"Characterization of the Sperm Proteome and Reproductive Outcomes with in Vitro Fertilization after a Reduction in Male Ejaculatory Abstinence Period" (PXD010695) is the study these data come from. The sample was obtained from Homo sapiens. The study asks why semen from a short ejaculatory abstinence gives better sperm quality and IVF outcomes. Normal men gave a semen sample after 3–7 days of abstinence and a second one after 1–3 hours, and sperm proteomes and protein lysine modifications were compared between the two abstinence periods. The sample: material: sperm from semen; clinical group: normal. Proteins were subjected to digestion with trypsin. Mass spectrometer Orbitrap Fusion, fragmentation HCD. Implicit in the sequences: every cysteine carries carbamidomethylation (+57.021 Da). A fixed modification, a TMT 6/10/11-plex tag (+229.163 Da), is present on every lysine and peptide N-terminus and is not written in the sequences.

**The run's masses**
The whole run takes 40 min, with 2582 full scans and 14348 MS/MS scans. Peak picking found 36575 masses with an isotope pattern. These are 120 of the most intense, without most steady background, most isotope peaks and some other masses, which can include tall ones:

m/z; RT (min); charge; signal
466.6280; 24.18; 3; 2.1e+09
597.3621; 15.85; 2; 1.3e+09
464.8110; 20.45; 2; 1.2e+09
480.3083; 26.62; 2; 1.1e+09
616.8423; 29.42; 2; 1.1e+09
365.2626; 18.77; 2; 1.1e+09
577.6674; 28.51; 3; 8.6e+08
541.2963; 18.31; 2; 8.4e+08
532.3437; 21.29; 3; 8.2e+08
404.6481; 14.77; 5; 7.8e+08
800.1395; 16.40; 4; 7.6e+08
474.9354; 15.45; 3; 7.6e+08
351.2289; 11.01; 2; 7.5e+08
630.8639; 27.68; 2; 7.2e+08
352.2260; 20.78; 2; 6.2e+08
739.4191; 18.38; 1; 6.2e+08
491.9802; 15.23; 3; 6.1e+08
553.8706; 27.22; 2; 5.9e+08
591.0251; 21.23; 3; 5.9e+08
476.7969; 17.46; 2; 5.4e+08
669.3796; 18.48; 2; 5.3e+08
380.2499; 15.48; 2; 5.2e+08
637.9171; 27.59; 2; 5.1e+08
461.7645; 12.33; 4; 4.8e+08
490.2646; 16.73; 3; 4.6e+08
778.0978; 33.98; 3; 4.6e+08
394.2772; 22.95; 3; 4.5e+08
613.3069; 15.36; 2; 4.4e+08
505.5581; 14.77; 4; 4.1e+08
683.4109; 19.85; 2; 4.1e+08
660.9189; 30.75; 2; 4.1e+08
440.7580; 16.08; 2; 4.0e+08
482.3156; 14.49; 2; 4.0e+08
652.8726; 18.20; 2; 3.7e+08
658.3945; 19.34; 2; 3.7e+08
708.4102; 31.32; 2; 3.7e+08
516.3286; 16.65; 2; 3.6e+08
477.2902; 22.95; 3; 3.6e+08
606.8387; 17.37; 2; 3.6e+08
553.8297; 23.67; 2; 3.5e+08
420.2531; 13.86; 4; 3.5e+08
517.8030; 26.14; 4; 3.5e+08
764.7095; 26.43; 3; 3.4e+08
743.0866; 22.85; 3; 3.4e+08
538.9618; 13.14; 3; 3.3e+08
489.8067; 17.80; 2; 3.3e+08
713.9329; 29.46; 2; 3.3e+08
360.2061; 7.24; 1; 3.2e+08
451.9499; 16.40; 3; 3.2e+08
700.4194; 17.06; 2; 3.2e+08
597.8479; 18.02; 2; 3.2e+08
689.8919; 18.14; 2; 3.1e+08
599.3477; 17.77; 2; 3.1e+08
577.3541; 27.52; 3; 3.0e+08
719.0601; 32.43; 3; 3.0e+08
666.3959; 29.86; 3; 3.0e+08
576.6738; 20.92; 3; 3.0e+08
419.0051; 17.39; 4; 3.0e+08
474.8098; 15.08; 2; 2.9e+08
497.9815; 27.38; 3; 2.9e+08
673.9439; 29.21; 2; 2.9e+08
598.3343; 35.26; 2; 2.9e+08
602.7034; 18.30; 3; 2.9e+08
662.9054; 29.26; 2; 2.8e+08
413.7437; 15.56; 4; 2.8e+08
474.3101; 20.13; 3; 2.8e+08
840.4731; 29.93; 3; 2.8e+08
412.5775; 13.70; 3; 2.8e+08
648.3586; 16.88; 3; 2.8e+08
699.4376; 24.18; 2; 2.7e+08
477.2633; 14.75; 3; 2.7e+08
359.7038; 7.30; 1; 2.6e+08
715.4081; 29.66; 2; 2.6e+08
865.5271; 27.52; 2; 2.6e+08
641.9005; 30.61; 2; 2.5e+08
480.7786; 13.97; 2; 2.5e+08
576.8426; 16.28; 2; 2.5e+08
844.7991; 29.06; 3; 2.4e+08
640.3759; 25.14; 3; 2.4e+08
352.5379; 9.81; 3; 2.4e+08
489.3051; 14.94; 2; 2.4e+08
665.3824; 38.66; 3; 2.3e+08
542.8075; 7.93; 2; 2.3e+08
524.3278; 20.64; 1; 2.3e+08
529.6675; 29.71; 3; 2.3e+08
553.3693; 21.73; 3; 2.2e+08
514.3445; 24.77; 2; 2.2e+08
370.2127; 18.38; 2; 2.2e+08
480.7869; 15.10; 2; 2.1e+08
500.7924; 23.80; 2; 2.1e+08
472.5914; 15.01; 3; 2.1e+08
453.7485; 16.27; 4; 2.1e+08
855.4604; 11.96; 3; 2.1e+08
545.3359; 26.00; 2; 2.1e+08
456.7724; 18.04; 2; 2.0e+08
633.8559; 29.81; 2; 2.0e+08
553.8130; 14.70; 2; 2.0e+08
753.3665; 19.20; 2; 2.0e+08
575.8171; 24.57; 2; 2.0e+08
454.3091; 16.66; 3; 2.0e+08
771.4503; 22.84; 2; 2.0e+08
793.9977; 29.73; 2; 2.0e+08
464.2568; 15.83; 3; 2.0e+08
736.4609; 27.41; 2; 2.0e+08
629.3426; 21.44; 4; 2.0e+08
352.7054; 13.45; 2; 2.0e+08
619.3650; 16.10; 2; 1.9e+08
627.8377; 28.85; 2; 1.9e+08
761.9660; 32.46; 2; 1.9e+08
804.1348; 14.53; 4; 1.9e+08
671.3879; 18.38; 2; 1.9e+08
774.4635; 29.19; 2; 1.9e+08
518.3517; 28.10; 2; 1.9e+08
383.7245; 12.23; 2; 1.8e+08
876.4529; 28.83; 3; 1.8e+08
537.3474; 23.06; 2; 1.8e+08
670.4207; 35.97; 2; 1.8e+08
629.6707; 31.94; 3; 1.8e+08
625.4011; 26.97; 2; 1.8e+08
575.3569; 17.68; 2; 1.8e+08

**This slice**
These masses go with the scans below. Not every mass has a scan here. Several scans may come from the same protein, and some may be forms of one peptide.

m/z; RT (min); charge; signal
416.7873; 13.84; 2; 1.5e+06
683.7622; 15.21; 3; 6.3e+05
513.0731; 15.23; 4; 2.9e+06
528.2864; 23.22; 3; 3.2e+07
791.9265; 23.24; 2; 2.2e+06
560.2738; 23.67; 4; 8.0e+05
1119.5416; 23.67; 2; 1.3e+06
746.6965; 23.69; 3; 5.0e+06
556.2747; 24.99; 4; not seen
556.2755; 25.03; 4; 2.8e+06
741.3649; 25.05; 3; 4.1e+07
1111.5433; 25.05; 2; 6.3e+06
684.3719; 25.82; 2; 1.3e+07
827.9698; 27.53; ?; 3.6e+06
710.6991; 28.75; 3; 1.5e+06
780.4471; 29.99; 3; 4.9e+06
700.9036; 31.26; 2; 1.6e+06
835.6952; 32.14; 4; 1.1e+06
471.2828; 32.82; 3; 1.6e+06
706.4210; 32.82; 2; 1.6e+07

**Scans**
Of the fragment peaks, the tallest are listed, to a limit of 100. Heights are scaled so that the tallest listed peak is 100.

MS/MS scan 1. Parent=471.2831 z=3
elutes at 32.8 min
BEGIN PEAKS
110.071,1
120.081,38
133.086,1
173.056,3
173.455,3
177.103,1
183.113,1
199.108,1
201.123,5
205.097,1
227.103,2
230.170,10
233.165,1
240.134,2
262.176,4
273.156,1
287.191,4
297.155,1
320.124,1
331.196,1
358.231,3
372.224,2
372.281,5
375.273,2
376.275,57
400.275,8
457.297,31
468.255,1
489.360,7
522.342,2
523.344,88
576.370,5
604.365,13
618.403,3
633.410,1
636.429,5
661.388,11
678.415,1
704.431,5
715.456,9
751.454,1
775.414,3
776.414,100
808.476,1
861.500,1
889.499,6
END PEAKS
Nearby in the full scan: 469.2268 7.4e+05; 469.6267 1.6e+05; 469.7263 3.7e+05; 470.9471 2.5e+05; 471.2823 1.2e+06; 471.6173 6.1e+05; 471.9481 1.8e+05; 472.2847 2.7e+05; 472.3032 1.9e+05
Interpretation: GIGFGDIFK
Probability: 99%
From: CD2-associated protein (CD2AP, Q9Y5K6)
Peak annotations: 376.275 is y1 +K, 523.344 is y2 +F, 262.176 is y2^2, 636.429 is y3 +I, 751.454 is y4 +D, 808.476 is y5 +G, 287.191 is b1 +G, 400.275 is b2 +I, 457.297 is b3 +G, 604.365 is b4 +F, 661.388 is b5 +G, 776.414 is b6 +D, 889.499 is b7 +I, 372.281 is a2, 576.370 is a4, 861.500 is a7, 173.056 is internal GD, 177.103 is internal GF-CO, 205.097 is internal GF, 320.124 is internal FGD, 120.081 is F immonium, 230.170 is tag ion

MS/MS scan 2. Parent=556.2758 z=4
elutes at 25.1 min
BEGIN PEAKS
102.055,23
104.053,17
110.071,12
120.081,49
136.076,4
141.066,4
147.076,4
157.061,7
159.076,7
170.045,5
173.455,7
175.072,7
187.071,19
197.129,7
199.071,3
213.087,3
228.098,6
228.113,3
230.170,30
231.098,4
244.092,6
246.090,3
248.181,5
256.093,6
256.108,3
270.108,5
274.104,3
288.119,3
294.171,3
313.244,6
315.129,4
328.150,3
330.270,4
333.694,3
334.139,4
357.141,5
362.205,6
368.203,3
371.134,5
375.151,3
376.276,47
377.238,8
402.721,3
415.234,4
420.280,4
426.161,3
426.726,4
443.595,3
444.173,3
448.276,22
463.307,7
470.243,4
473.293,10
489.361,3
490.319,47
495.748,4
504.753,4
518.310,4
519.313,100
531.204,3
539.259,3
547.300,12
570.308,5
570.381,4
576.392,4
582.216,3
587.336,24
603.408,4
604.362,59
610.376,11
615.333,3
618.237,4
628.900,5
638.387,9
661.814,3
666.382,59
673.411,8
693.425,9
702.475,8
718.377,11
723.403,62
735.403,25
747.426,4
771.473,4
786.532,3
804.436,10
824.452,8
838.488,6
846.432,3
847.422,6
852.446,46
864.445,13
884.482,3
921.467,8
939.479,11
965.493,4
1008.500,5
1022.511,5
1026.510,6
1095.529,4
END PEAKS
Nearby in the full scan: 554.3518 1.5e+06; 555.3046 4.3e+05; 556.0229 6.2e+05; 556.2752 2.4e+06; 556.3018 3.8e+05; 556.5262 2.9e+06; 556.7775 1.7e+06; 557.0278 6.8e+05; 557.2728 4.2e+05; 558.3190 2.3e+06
Interpretation: FAAFGESSSSGTEMNNK
Probability: 99%
From: Tubulin polymerization-promoting protein family member 2 (TPPP2, P59282)
Peak annotations: 376.276 is y1 +K, 490.319 is y2 +N, 604.362 is y3 +N, 735.403 is y4 +M, 368.203 is y4^2, 864.445 is y5 +E, 965.493 is y6 +T, 1022.511 is y7 +G, 377.238 is b1 +F, 448.276 is b2 +A, 519.313 is b3 +A, 666.382 is b4 +F, 723.403 is b5 +G, 852.446 is b6 +E, 939.479 is b7 +S, 1026.510 is b8 +S, 473.293 is y2-NH3, 587.336 is y3-NH3, 294.171 is y3-NH3^2, 718.377 is y4-NH3, 846.432 is y5-H2O, 847.422 is y5-NH3, 921.467 is b7-H2O, 1008.500 is b8-H2O, 1095.529 is b9-H2O, 420.280 is a2, 638.387 is a4, 824.452 is a6, 141.066 is internal GT-H2O, 147.076 is internal SS-CO, 157.061 is internal SS-H2O, 159.076 is internal GT, 175.072 is internal SS, 187.071 is internal GE, 213.087 is internal TE-H2O, 231.098 is internal TE, 246.090 is internal MN, 256.093 is internal GES-H2O, 270.108 is internal GTE-H2O, 274.104 is internal GES, 288.119 is internal GTE, 334.139 is internal FGE, 375.151 is internal SGTE, 102.055 is E immonium, 104.053 is M immonium, 120.081 is F immonium, 230.170 is tag ion

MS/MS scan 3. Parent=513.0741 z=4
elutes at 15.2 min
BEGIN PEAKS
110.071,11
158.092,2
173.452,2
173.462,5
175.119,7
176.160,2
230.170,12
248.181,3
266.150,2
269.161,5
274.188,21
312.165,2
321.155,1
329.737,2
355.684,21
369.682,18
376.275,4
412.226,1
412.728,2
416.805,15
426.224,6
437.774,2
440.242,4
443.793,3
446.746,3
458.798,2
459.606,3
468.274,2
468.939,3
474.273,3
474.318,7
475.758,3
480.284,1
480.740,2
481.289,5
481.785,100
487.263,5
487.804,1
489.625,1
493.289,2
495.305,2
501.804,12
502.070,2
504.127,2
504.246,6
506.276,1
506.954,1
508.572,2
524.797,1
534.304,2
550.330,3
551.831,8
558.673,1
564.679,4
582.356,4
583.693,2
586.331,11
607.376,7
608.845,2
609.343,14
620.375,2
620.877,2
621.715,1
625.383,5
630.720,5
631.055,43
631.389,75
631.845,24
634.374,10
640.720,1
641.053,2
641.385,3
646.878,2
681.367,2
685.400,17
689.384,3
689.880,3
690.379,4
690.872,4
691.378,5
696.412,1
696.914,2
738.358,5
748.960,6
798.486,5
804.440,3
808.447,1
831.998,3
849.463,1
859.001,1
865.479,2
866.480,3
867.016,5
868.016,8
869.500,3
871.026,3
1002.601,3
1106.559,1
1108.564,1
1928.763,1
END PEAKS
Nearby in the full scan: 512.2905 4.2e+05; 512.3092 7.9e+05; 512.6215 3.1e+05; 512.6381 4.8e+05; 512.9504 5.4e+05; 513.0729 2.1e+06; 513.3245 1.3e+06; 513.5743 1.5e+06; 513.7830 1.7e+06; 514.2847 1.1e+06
Interpretation: AKVETDDVKK
Probability: 90%
From: CD2-associated protein (CD2AP, Q9Y5K6)
Peak annotations: 376.275 is y1 +K, 416.805 is y3^2 +VK, 474.318 is y4^2 +D, 582.356 is y6^2 +TD, 646.878 is y7^2 +E, 696.412 is y8^2 +V, 583.693 is y9^3 +K, 329.737 is b2^2 +AK, 443.793 is b4^2 +VE, 551.831 is b6^2 +TD, 609.343 is b7^2 +D, 558.673 is b9^3 +VK, 508.572 is precursor-H2O^4, 230.170 is tag ion, 696.914 is y8^2 isotope

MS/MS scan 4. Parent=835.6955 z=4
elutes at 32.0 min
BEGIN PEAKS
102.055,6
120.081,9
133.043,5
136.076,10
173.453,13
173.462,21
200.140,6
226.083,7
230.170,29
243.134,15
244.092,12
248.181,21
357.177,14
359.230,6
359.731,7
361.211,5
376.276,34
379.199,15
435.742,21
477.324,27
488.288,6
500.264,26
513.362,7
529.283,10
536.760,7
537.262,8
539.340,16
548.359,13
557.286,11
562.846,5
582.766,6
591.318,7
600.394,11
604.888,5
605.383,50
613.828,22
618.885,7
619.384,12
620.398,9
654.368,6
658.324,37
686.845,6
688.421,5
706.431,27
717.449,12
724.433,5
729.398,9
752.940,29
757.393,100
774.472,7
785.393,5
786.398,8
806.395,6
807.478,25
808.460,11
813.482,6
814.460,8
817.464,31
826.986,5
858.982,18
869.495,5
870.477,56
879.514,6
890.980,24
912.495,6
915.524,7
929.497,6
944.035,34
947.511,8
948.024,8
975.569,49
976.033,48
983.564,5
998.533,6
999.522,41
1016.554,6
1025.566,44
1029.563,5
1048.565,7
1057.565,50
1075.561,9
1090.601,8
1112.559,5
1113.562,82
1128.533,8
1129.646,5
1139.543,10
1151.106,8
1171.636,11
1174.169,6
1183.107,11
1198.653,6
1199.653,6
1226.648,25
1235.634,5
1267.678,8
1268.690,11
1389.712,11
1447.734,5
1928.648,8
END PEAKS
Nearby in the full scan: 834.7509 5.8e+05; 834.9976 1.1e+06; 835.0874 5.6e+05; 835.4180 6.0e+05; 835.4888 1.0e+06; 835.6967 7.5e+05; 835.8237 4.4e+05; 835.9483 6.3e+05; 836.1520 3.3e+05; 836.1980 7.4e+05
Interpretation: SPDEVLENIYGLM[Oxidation]EGKDPATTGATK
Probability: 99%
From: Tubulin polymerization-promoting protein family member 2 (TPPP2, P59282)
Peak annotations: 376.276 is y1 +K, 477.324 is y2 +T, 548.359 is y3 +A, 605.383 is y4 +G, 706.431 is y5 +T, 807.478 is y6 +T, 975.569 is y8 +PA, 488.288 is y8^2, 1090.601 is y9 +D, 724.433 is y10^2 +K, 752.940 is y11^2 +G, 817.464 is y12^2 +E, 890.980 is y13^2 +M[Oxidation], 976.033 is y15^2 +GL, 1057.565 is y16^2 +Y, 529.283 is b3 +SPD, 658.324 is b4 +E, 757.393 is b5 +V, 870.477 is b6 +L, 999.522 is b7 +E, 1113.562 is b8 +N, 1226.648 is b9 +I, 1389.712 is b10 +Y, 1183.107 is b17^2, 688.421 is y5-H2O, 808.460 is y12-H2O^2, 858.982 is y13-CH4SO^2, 944.035 is y15-CH4SO^2, 1025.566 is y16-CH4SO^2, 1048.565 is y16-H2O^2, 729.398 is a5, 1198.653 is a9, 226.083 is internal EN-H2O, 243.134 is internal LE, 244.092 is internal EN, 357.177 is internal LEN, 102.055 is E immonium, 136.076 is Y immonium, 230.170 is tag ion, 1199.653 is a9 isotope
Likely also present: LATGSDDNCAAFFEGPPFK/3 at m/z 834.75, with 620.398 is y3, 717.449 is y4, 774.472 is y5, 1268.690 is y9

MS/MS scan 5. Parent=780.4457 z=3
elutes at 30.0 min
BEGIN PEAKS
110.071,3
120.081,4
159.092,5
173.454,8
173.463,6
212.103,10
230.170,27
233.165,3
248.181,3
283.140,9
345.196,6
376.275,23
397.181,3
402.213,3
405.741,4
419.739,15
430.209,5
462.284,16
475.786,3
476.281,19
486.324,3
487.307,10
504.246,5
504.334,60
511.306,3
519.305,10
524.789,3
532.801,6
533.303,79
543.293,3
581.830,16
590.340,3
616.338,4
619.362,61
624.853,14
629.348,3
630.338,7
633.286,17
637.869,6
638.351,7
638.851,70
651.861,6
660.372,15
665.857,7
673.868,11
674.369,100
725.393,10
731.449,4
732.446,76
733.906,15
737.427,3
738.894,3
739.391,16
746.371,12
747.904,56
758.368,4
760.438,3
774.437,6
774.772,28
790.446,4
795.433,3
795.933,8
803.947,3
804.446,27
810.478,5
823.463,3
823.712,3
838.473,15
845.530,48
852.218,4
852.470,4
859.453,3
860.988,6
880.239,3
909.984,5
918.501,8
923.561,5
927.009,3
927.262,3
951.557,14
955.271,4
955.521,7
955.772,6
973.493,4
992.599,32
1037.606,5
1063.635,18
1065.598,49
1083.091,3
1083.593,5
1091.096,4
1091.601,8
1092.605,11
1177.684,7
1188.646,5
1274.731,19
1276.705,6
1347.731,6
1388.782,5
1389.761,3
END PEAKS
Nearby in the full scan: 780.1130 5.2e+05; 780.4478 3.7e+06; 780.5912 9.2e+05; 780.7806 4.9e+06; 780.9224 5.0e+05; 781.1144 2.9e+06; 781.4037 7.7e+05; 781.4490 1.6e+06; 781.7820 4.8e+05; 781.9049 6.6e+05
Interpretation: none found

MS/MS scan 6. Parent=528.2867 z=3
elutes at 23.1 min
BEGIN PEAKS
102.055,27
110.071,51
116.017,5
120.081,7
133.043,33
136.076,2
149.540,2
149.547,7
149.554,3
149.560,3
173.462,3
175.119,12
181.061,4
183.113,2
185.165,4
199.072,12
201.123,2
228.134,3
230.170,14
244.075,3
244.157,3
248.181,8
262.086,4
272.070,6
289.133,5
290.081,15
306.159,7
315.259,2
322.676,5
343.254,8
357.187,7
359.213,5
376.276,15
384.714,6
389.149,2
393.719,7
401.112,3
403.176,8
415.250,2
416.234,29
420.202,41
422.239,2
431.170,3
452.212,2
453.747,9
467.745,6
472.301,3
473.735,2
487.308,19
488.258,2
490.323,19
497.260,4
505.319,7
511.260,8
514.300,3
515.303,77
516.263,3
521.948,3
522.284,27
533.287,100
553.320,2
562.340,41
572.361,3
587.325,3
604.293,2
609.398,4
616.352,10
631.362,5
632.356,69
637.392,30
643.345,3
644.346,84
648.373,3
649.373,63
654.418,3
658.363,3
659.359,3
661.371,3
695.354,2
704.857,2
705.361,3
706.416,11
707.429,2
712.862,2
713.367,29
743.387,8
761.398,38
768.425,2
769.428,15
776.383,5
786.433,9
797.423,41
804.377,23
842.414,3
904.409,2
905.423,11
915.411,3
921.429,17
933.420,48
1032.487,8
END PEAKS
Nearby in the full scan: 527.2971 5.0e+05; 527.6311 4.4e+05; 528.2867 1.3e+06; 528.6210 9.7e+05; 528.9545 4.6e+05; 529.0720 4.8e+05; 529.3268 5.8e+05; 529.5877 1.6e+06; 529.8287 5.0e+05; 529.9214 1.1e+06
Interpretation: LFFCHSGEK
Probability: 99%
From: Isoform EP2D of Sperm-associated antigen 11B (SPAG11B, Q08648-4) (or a close relative)
Peak annotations: 376.276 is y1 +K, 505.319 is y2 +E, 562.340 is y3 +G, 649.373 is y4 +S, 786.433 is y5 +H, 393.719 is y5^2, 473.735 is y6^2 +C, 343.254 is b1 +L, 490.323 is b2 +F, 637.392 is b3 +F, 797.423 is b4 +C, 467.745 is b5^2 +H, 511.260 is b6^2 +S, 604.293 is b8^2 +GE, 487.308 is y2-H2O, 244.157 is y2-H2O^2, 631.362 is y4-H2O, 768.425 is y5-H2O, 384.714 is y5-H2O^2, 315.259 is a1, 609.398 is a3, 769.428 is a4, 522.284 is precursor-H2O^3, 102.055 is E immonium, 110.071 is H immonium, 120.081 is F immonium, 133.043 is C(cam) immonium, 230.170 is tag ion

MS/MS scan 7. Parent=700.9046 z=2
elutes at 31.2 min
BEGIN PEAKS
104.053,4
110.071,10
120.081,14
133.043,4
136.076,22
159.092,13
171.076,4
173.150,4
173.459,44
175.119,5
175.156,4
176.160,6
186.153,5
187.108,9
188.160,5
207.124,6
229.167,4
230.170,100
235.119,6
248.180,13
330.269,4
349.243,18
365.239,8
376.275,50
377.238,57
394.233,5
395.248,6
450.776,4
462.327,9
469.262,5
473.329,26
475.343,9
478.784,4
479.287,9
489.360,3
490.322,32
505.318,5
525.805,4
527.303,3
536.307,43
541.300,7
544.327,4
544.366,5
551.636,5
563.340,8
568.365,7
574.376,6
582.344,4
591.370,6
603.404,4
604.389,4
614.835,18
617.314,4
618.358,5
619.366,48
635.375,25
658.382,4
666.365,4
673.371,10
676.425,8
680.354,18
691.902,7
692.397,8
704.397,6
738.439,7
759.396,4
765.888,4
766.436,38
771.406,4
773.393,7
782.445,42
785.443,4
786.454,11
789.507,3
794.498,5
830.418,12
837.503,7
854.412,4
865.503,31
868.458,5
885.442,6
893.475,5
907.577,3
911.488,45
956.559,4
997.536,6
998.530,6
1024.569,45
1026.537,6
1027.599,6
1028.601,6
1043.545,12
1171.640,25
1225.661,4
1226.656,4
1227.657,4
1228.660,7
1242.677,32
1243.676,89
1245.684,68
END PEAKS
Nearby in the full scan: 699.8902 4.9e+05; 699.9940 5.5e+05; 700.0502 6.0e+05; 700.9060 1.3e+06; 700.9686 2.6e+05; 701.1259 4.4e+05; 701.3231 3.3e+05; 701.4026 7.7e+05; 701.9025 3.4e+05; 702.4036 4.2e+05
Interpretation: FIEFVCK
Probability: 99%
From: E3 ubiquitin-protein ligase HACE1 (HACE1, Q8IYU2)
Peak annotations: 376.275 is y1 +K, 536.307 is y2 +C, 635.375 is y3 +V, 782.445 is y4 +F, 911.488 is y5 +E, 1024.569 is y6 +I, 377.238 is b1 +F, 490.322 is b2 +I, 619.366 is b3 +E, 766.436 is b4 +F, 865.503 is b5 +V, 893.475 is y5-H2O, 349.243 is a1, 462.327 is a2, 591.370 is a3, 738.439 is a4, 837.503 is a5, 691.902 is precursor-H2O^2, 692.397 is precursor-NH3^2, 120.081 is F immonium, 133.043 is C(cam) immonium, 230.170 is tag ion
Likely also present: AGSVELLGAMAYCAPK/3 at m/z 699.38, with 473.329 is y2, 544.327 is b4, 544.366 is y3, 673.371 is b5, 704.397 is y4, 786.454 is b6, 956.559 is b8, 1027.599 is b9

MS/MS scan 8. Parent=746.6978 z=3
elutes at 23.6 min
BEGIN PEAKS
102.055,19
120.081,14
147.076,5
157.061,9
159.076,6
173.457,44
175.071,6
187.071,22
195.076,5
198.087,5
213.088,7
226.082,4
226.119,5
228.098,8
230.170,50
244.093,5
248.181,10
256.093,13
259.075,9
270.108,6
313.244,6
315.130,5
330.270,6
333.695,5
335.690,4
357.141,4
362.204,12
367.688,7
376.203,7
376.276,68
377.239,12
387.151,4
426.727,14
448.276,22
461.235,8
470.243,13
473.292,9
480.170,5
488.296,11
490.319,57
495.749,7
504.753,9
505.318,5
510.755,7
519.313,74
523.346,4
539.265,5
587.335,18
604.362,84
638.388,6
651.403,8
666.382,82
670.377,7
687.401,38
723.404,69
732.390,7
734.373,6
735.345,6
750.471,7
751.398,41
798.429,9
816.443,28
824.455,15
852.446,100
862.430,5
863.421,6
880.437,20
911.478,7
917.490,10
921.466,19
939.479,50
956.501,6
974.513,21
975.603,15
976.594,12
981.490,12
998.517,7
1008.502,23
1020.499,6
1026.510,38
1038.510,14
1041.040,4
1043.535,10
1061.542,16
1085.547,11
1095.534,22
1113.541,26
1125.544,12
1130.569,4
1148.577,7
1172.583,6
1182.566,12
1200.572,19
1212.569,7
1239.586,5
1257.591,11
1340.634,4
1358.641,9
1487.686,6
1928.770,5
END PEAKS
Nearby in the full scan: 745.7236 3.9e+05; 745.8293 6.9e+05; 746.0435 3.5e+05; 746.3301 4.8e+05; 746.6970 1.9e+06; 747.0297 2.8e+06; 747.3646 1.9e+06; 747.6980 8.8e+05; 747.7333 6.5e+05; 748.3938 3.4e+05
Compared with scan 2, this peptide measures about 16.00 Da heavier. The peaks in common include scan 2's b4, b5, b6, b7, b8, y1, y2 and y3. Moved by the same mass, divided by the ion's charge: scan 2's y4 to 751.398, y4^2 to 376.203, y5 to 880.437, y6 to 981.490, y7 to 1038.510.
Interpretation: FAAFGESSSSGTEM[Oxidation]NNK
Probability: 99%
From: Tubulin polymerization-promoting protein family member 2 (TPPP2, P59282)
Peak annotations: 376.276 is y1 +K, 490.319 is y2 +N, 604.362 is y3 +N, 751.398 is y4 +M[Oxidation], 376.203 is y4^2, 880.437 is y5 +E, 981.490 is y6 +T, 1038.510 is y7 +G, 1125.544 is y8 +S, 1212.569 is y9 +S, 377.239 is b1 +F, 448.276 is b2 +A, 519.313 is b3 +A, 666.382 is b4 +F, 723.404 is b5 +G, 852.446 is b6 +E, 939.479 is b7 +S, 1026.510 is b8 +S, 1113.541 is b9 +S, 1200.572 is b10 +S, 1257.591 is b11 +G, 1358.641 is b12 +T, 1487.686 is b13 +E, 473.292 is y2-NH3, 587.335 is y3-NH3, 687.401 is y4-CH4SO, 734.373 is y4-NH3, 367.688 is y4-NH3^2, 816.443 is y5-CH4SO, 862.430 is y5-H2O, 863.421 is y5-NH3, 917.490 is y6-CH4SO, 974.513 is y7-CH4SO, 1020.499 is y7-H2O, 510.755 is y7-H2O^2, 1061.542 is y8-CH4SO, 1148.577 is y9-CH4SO, 921.466 is b7-H2O, 1008.502 is b8-H2O, 1095.534 is b9-H2O, 1182.566 is b10-H2O, 1239.586 is b11-H2O, 1340.634 is b12-H2O, 638.388 is a4, 824.455 is a6, 911.478 is a7, 998.517 is a8, 1085.547 is a9, 1172.583 is a10, 147.076 is internal SS-CO, 157.061 is internal SS-H2O, 159.076 is internal GT, 175.071 is internal SS, 187.071 is internal GE, 102.055 is E immonium, 120.081 is F immonium, 230.170 is tag ion

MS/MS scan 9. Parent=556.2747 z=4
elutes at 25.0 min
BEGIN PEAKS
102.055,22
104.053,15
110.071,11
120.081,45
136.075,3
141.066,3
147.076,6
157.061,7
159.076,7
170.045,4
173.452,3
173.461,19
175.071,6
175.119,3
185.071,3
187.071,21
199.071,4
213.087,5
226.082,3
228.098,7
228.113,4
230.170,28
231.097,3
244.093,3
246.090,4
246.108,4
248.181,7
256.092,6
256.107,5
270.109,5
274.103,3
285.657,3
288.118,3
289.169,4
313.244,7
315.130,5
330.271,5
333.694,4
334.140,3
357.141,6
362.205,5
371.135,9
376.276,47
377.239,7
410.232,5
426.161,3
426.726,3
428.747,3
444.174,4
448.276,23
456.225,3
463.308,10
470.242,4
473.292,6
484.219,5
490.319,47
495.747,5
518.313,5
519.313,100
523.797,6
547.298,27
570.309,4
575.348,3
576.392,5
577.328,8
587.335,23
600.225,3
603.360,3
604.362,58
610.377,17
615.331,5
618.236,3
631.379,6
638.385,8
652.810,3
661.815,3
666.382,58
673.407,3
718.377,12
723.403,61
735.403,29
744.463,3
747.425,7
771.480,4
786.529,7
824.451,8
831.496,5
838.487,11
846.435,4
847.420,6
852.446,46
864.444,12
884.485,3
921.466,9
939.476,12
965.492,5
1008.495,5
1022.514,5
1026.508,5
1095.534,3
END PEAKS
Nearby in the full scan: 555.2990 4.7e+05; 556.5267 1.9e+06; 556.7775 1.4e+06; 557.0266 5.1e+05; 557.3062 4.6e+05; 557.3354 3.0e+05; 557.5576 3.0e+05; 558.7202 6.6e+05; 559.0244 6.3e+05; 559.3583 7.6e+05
The same precursor as scan 2 and at about the same time. Recurring here: that scan's b8, y1, y2, y3, y4, y5, y6 and y7.
Interpretation: FAAFGESSSSGTEMNNK
Probability: 99%
From: Tubulin polymerization-promoting protein family member 2 (TPPP2, P59282)
Peak annotations: 376.276 is y1 +K, 490.319 is y2 +N, 604.362 is y3 +N, 735.403 is y4 +M, 864.444 is y5 +E, 965.492 is y6 +T, 1022.514 is y7 +G, 377.239 is b1 +F, 448.276 is b2 +A, 519.313 is b3 +A, 666.382 is b4 +F, 723.403 is b5 +G, 852.446 is b6 +E, 939.476 is b7 +S, 1026.508 is b8 +S, 473.292 is y2-NH3, 587.335 is y3-NH3, 718.377 is y4-NH3, 846.435 is y5-H2O, 847.420 is y5-NH3, 921.466 is b7-H2O, 1008.495 is b8-H2O, 1095.534 is b9-H2O, 638.385 is a4, 824.451 is a6, 141.066 is internal GT-H2O, 147.076 is internal SS-CO, 157.061 is internal SS-H2O, 159.076 is internal GT, 175.071 is internal SS, 187.071 is internal GE, 213.087 is internal TE-H2O, 228.098 is internal SGT-H2O, 231.097 is internal TE, 246.090 is internal MN, 246.108 is internal SGT, 256.092 is internal GES-H2O, 270.109 is internal GTE-H2O, 274.103 is internal GES, 288.118 is internal GTE, 334.140 is internal FGE, 102.055 is E immonium, 104.053 is M immonium, 120.081 is F immonium, 230.170 is tag ion

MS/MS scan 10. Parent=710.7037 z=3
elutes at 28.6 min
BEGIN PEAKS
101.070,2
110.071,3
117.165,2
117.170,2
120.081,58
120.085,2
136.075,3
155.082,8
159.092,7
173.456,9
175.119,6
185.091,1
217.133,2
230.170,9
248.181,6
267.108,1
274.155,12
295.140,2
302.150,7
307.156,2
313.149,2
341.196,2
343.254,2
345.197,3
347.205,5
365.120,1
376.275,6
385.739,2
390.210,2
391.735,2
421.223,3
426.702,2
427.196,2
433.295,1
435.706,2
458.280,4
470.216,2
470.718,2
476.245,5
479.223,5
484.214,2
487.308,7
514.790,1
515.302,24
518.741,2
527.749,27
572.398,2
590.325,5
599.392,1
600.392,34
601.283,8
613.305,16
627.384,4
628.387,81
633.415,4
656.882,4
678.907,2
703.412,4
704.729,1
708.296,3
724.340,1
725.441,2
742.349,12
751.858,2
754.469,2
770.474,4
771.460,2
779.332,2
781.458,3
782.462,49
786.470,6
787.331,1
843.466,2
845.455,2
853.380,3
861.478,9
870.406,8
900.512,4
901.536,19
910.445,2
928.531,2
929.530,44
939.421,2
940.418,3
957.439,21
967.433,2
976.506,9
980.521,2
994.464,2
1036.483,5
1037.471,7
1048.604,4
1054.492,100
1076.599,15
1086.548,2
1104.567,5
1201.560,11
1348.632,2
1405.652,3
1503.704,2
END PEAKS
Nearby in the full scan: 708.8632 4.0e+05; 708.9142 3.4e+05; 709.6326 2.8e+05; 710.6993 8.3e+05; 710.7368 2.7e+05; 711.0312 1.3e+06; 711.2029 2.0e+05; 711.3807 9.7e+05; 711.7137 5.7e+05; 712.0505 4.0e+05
Interpretation: DLGLPGFFPSQEHEATR
Probability: 90%
From: Protein SPMIP9 (SPMIP9, Q96LM6)
Peak annotations: 175.119 is y1 +R, 347.205 is y3 +AT, 476.245 is y4 +E, 613.305 is y5 +H, 307.156 is y5^2, 742.349 is y6 +E, 870.406 is y7 +Q, 435.706 is y7^2, 957.439 is y8 +S, 479.223 is y8^2, 1054.492 is y9 +P, 527.749 is y9^2, 1201.560 is y10 +F, 601.283 is y10^2, 1348.632 is y11 +F, 1405.652 is y12 +G, 751.858 is y13^2 +P, 345.197 is b1 +D, 458.280 is b2 +L, 515.302 is b3 +G, 628.387 is b4 +L, 725.441 is b5 +P, 782.462 is b6 +G, 929.530 is b7 +F, 1076.599 is b8 +F, 724.340 is y6-H2O, 853.380 is y7-NH3, 426.702 is y7-H2O^2, 427.196 is y7-NH3^2, 939.421 is y8-H2O, 940.418 is y8-NH3, 470.216 is y8-H2O^2, 1036.483 is y9-H2O, 1037.471 is y9-NH3, 518.741 is y9-H2O^2, 487.308 is a3, 600.392 is a4, 754.469 is a6, 901.536 is a7, 1048.604 is a8, 155.082 is internal PG, 185.091 is internal PS, 267.108 is internal EH, 295.140 is internal PSQ-H2O, 302.150 is internal PGF, 313.149 is internal PSQ, 708.296 is internal PSQEHE, 101.070 is Q immonium, 110.071 is H immonium, 120.081 is F immonium, 230.170 is tag ion, 470.718 is y8-H2O^2 isotope

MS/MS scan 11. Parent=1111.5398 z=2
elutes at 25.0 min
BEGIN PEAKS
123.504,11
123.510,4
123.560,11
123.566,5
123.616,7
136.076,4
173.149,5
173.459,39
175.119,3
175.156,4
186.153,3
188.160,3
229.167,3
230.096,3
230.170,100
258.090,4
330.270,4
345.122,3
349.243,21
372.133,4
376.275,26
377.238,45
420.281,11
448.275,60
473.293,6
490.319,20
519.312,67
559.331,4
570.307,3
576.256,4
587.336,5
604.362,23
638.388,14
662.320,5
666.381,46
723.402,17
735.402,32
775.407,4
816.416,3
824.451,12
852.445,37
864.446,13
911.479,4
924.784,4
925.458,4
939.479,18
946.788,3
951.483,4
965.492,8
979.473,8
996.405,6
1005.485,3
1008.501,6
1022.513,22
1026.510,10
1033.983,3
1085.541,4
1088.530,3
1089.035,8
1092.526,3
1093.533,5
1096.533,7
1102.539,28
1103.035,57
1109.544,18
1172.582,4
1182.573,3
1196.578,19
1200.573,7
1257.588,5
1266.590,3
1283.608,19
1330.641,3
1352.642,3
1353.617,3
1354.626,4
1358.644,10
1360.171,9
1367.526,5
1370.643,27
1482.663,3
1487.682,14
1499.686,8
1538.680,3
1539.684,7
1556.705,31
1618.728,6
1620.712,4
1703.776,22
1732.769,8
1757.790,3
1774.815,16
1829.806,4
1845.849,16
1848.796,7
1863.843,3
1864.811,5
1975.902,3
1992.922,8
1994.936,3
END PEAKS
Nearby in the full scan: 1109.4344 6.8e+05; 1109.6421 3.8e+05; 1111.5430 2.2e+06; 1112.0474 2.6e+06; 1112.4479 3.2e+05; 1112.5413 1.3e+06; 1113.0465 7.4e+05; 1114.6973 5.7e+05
Same neutral mass as scan 9, in a different charge state and at about the same time. Shared peaks include scan 9's b8, y1, y2, y3, y4, y5, y6 and y7.
Interpretation: FAAFGESSSSGTEMNNK
Probability: 99%
From: Tubulin polymerization-promoting protein family member 2 (TPPP2, P59282)
Peak annotations: 376.275 is y1 +K, 490.319 is y2 +N, 604.362 is y3 +N, 735.402 is y4 +M, 864.446 is y5 +E, 965.492 is y6 +T, 1022.513 is y7 +G, 1109.544 is y8 +S, 1196.578 is y9 +S, 1283.608 is y10 +S, 1370.643 is y11 +S, 1499.686 is y12 +E, 1556.705 is y13 +G, 1703.776 is y14 +F, 1774.815 is y15 +A, 1845.849 is y16 +A, 377.238 is b1 +F, 448.275 is b2 +A, 519.312 is b3 +A, 666.381 is b4 +F, 723.402 is b5 +G, 852.445 is b6 +E, 939.479 is b7 +S, 1026.510 is b8 +S, 1200.573 is b10 +SS, 1257.588 is b11 +G, 1358.644 is b12 +T, 1487.682 is b13 +E, 1618.728 is b14 +M, 1732.769 is b15 +N, 473.293 is y2-NH3, 587.336 is y3-NH3, 1005.485 is y7-NH3, 1092.526 is y8-NH3, 1266.590 is y10-NH3, 1352.642 is y11-H2O, 1353.617 is y11-NH3, 1482.663 is y12-NH3, 1539.684 is y13-NH3, 1757.790 is y15-NH3, 1008.501 is b8-H2O, 1182.573 is b10-H2O, 349.243 is a1, 420.281 is a2, 638.388 is a4, 824.451 is a6, 911.479 is a7, 1172.582 is a10, 1330.641 is a12, 1102.539 is precursor-H2O^2, 1103.035 is precursor-NH3^2, 230.170 is tag ion, 1354.626 is y11-NH3 isotope

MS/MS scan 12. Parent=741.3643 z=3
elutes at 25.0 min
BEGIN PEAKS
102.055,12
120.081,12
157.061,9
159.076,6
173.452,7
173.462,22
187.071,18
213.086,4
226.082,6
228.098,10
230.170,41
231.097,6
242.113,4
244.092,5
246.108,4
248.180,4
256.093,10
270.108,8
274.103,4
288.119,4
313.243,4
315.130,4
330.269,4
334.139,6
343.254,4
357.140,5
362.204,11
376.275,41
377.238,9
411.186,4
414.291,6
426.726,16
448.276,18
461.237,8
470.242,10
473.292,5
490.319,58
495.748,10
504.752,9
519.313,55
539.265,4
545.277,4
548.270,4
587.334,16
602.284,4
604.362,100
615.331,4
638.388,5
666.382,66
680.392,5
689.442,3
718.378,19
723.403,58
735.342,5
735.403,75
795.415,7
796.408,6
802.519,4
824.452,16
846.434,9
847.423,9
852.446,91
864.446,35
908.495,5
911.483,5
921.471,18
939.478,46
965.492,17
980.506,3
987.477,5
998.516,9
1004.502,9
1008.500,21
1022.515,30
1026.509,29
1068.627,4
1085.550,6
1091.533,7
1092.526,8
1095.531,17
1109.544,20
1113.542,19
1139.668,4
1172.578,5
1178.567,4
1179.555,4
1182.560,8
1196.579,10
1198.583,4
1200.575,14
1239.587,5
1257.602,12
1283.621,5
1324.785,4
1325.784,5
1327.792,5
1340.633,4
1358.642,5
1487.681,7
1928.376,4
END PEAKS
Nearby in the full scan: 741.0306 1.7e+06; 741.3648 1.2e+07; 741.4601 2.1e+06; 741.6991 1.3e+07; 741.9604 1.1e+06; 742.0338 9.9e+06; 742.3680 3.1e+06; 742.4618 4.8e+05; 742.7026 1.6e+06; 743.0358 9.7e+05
The same neutral mass as scan 9, at another charge and at about the same time. Recurring here: scan 9's b8, y1, y2, y3, y4, y5, y6 and y7.
Interpretation: FAAFGESSSSGTEMNNK
Probability: 99%
From: Tubulin polymerization-promoting protein family member 2 (TPPP2, P59282)
Peak annotations: 376.275 is y1 +K, 490.319 is y2 +N, 604.362 is y3 +N, 735.403 is y4 +M, 864.446 is y5 +E, 965.492 is y6 +T, 1022.515 is y7 +G, 1109.544 is y8 +S, 1196.579 is y9 +S, 1283.621 is y10 +S, 377.238 is b1 +F, 448.276 is b2 +A, 519.313 is b3 +A, 666.382 is b4 +F, 723.403 is b5 +G, 852.446 is b6 +E, 939.478 is b7 +S, 1026.509 is b8 +S, 1113.542 is b9 +S, 1200.575 is b10 +S, 1257.602 is b11 +G, 1358.642 is b12 +T, 1487.681 is b13 +E, 473.292 is y2-NH3, 587.334 is y3-NH3, 718.378 is y4-NH3, 846.434 is y5-H2O, 847.423 is y5-NH3, 1004.502 is y7-H2O, 1091.533 is y8-H2O, 1092.526 is y8-NH3, 1178.567 is y9-H2O, 1179.555 is y9-NH3, 921.471 is b7-H2O, 1008.500 is b8-H2O, 1095.531 is b9-H2O, 1182.560 is b10-H2O, 1239.587 is b11-H2O, 1340.633 is b12-H2O, 638.388 is a4, 824.452 is a6, 911.483 is a7, 998.516 is a8, 1085.550 is a9, 1172.578 is a10, 159.076 is internal GT, 187.071 is internal GE, 213.086 is internal TE-H2O, 228.098 is internal SGT-H2O, 231.097 is internal TE, 246.108 is internal SGT, 256.093 is internal GES-H2O, 270.108 is internal GTE-H2O, 274.103 is internal GES, 288.119 is internal GTE, 334.139 is internal FGE, 102.055 is E immonium, 120.081 is F immonium, 230.170 is tag ion

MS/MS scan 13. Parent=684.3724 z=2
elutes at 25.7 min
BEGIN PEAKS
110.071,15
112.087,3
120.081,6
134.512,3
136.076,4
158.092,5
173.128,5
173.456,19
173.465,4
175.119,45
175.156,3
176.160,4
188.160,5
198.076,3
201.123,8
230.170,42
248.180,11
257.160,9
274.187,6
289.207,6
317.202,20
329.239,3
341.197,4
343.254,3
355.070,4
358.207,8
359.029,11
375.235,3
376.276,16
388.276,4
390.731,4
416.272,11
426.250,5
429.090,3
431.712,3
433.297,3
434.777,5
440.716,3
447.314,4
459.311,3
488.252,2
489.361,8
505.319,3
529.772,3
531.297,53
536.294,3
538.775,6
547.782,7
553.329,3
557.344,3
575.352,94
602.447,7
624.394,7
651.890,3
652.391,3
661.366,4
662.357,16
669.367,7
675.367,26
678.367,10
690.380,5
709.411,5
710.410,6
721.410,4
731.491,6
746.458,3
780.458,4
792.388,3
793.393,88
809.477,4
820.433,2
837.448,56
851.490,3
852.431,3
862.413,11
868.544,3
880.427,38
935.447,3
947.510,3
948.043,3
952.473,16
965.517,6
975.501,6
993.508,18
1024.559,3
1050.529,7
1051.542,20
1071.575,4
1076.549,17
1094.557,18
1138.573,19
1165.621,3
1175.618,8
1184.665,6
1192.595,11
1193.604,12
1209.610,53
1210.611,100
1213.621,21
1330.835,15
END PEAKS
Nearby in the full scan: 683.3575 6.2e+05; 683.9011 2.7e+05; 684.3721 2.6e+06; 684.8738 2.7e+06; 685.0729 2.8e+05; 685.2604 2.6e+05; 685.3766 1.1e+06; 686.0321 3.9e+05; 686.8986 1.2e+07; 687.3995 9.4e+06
Interpretation: SVDFDSLTVR
Probability: 99%
From: CD2-associated protein (CD2AP, Q9Y5K6)
Peak annotations: 175.119 is y1 +R, 274.187 is y2 +V, 375.235 is y3 +T, 575.352 is y5 +SL, 690.380 is y6 +D, 837.448 is y7 +F, 952.473 is y8 +D, 1051.542 is y9 +V, 317.202 is b1 +S, 416.272 is b2 +V, 531.297 is b3 +D, 678.367 is b4 +F, 793.393 is b5 +D, 880.427 is b6 +S, 993.508 is b7 +L, 1094.557 is b8 +T, 158.092 is y1-NH3, 257.160 is y2-NH3, 358.207 is y3-NH3, 557.344 is y5-H2O, 935.447 is y8-NH3, 862.413 is b6-H2O, 975.501 is b7-H2O, 1076.549 is b8-H2O, 1175.618 is b9-H2O, 289.207 is a1, 388.276 is a2, 852.431 is a6, 965.517 is a7, 675.367 is precursor-H2O^2, 173.128 is internal SL-CO, 201.123 is internal SL, 112.087 is R-NH3 immonium, 120.081 is F immonium, 230.170 is tag ion

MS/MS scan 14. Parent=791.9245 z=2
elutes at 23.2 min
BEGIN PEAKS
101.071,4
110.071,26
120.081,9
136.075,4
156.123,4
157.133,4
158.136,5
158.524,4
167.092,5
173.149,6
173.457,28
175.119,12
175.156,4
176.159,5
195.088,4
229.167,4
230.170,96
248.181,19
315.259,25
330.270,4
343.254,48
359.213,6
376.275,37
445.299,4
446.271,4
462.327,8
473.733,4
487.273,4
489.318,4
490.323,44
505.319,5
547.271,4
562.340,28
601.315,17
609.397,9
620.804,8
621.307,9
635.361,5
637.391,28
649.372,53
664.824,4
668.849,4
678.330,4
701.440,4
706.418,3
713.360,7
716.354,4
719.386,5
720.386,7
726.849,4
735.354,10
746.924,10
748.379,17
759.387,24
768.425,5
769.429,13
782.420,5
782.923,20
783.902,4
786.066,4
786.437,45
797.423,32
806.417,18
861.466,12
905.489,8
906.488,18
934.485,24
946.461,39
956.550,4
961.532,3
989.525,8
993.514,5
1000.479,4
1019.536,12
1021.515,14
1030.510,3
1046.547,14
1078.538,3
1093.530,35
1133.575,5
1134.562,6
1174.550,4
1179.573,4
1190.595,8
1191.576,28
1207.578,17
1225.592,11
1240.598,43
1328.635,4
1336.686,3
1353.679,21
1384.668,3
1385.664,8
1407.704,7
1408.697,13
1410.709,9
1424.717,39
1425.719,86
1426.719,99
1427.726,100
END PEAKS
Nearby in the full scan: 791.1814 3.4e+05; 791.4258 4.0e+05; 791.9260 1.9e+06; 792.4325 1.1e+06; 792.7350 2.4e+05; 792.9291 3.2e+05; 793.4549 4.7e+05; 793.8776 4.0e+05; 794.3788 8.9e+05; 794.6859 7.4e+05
Same neutral mass as scan 6, in a different charge state and at about the same time. The peaks in common include scan 6's b3, b4, y1, y2, y3, y4, y5 and y6^2.
Interpretation: LFFCHSGEK
Probability: 99%
From: Isoform EP2D of Sperm-associated antigen 11B (SPAG11B, Q08648-4) (or a close relative)
Peak annotations: 376.275 is y1 +K, 505.319 is y2 +E, 562.340 is y3 +G, 649.372 is y4 +S, 786.437 is y5 +H, 946.461 is y6 +C, 473.733 is y6^2, 1093.530 is y7 +F, 547.271 is y7^2, 1240.598 is y8 +F, 620.804 is y8^2, 343.254 is b1 +L, 490.323 is b2 +F, 637.391 is b3 +F, 797.423 is b4 +C, 934.485 is b5 +H, 1021.515 is b6 +S, 1078.538 is b7 +G, 1207.578 is b8 +E, 768.425 is y5-H2O, 315.259 is a1, 462.327 is a2, 609.397 is a3, 769.429 is a4, 906.488 is a5, 993.514 is a6, 782.923 is precursor-H2O^2, 110.071 is H immonium, 120.081 is F immonium, 230.170 is tag ion, 621.307 is y8^2 isotope

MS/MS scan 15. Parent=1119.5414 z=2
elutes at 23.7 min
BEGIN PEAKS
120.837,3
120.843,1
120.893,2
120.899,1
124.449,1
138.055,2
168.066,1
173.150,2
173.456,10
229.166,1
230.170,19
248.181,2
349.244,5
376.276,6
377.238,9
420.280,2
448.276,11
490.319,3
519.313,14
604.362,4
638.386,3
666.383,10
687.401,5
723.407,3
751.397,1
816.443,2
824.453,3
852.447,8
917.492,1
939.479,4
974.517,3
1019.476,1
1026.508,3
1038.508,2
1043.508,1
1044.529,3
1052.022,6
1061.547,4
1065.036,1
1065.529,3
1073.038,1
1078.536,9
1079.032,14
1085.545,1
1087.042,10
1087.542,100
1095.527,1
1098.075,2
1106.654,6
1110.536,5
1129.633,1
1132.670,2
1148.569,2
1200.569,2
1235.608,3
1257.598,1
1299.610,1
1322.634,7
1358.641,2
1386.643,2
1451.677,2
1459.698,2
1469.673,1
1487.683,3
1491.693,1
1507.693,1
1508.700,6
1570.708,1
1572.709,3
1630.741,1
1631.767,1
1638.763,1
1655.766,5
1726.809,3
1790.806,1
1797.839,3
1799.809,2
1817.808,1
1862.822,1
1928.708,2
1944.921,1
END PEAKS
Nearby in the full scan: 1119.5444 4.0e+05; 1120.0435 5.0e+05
The same neutral mass as scan 8, at another charge and at about the same time. The peaks in common include scan 8's b11, b12, b13, y1, y2, y3, y4 and y7.
Interpretation: FAAFGESSSSGTEM[Oxidation]NNK
Probability: 99%
From: Tubulin polymerization-promoting protein family member 2 (TPPP2, P59282)
Peak annotations: 376.276 is y1 +K, 490.319 is y2 +N, 604.362 is y3 +N, 751.397 is y4 +M[Oxidation], 1038.508 is y7 +GTE, 1299.610 is y10 +SSS, 1386.643 is y11 +S, 1572.709 is y13 +GE, 1790.806 is y15 +AF, 377.238 is b1 +F, 448.276 is b2 +A, 519.313 is b3 +A, 666.383 is b4 +F, 723.407 is b5 +G, 852.447 is b6 +E, 939.479 is b7 +S, 1026.508 is b8 +S, 1200.569 is b10 +SS, 1257.598 is b11 +G, 1358.641 is b12 +T, 1487.683 is b13 +E, 1862.822 is b16 +M[Oxidation]NN, 687.401 is y4-CH4SO, 816.443 is y5-CH4SO, 917.492 is y6-CH4SO, 974.517 is y7-CH4SO, 1061.547 is y8-CH4SO, 1148.569 is y9-CH4SO, 1235.608 is y10-CH4SO, 1322.634 is y11-CH4SO, 1451.677 is y12-CH4SO, 1508.700 is y13-CH4SO, 1655.766 is y14-CH4SO, 1726.809 is y15-CH4SO, 1797.839 is y16-CH4SO, 1095.527 is b9-H2O, 1469.673 is b13-H2O, 349.244 is a1, 420.280 is a2, 638.386 is a4, 824.453 is a6, 1459.698 is a13, 1087.542 is precursor-CH4SO^2, 1110.536 is precursor-H2O^2, 230.170 is tag ion

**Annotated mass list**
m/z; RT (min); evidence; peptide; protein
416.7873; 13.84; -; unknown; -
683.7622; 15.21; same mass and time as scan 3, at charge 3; AKVETDDVKK; CD2AP
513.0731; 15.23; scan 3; AKVETDDVKK; CD2AP
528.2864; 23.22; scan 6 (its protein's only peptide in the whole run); LFFCHSGEK; SPAG11B (or a close relative) (rests on one peptide)
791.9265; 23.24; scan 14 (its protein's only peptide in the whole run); LFFCHSGEK; SPAG11B (or a close relative) (rests on one peptide)
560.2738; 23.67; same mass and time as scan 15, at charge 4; FAAFGESSSSGTEM[Oxidation]NNK; TPPP2
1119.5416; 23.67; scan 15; FAAFGESSSSGTEM[Oxidation]NNK; TPPP2
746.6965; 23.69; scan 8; FAAFGESSSSGTEM[Oxidation]NNK; TPPP2
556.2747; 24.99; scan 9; FAAFGESSSSGTEMNNK; TPPP2
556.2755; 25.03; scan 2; FAAFGESSSSGTEMNNK; TPPP2
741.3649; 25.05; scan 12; FAAFGESSSSGTEMNNK; TPPP2
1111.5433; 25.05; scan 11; FAAFGESSSSGTEMNNK; TPPP2
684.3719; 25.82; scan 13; SVDFDSLTVR; CD2AP
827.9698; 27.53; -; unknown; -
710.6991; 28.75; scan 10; DLGLPGFFPSQEHEATR; SPMIP9
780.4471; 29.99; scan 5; unknown; -
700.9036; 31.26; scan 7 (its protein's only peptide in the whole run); FIEFVCK; HACE1 (rests on one peptide)
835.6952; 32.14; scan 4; SPDEVLENIYGLM[Oxidation]EGKDPATTGATK; TPPP2
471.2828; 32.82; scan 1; GIGFGDIFK; CD2AP
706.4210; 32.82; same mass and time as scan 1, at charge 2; GIGFGDIFK; CD2AP

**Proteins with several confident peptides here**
- Scans 1, 3 and 13: 3 peptides of CD2-associated protein (CD2AP, Q9Y5K6). These scans cover residues 213-221, 458-467 and 571-580 of its 639 residues.
- Scans 2, 4, 8, 9, 11, 12 and 15: 2 peptides of Tubulin polymerization-promoting protein family member 2 (TPPP2, P59282). These scans cover residues 12-28 and 86-110 of its 170 residues.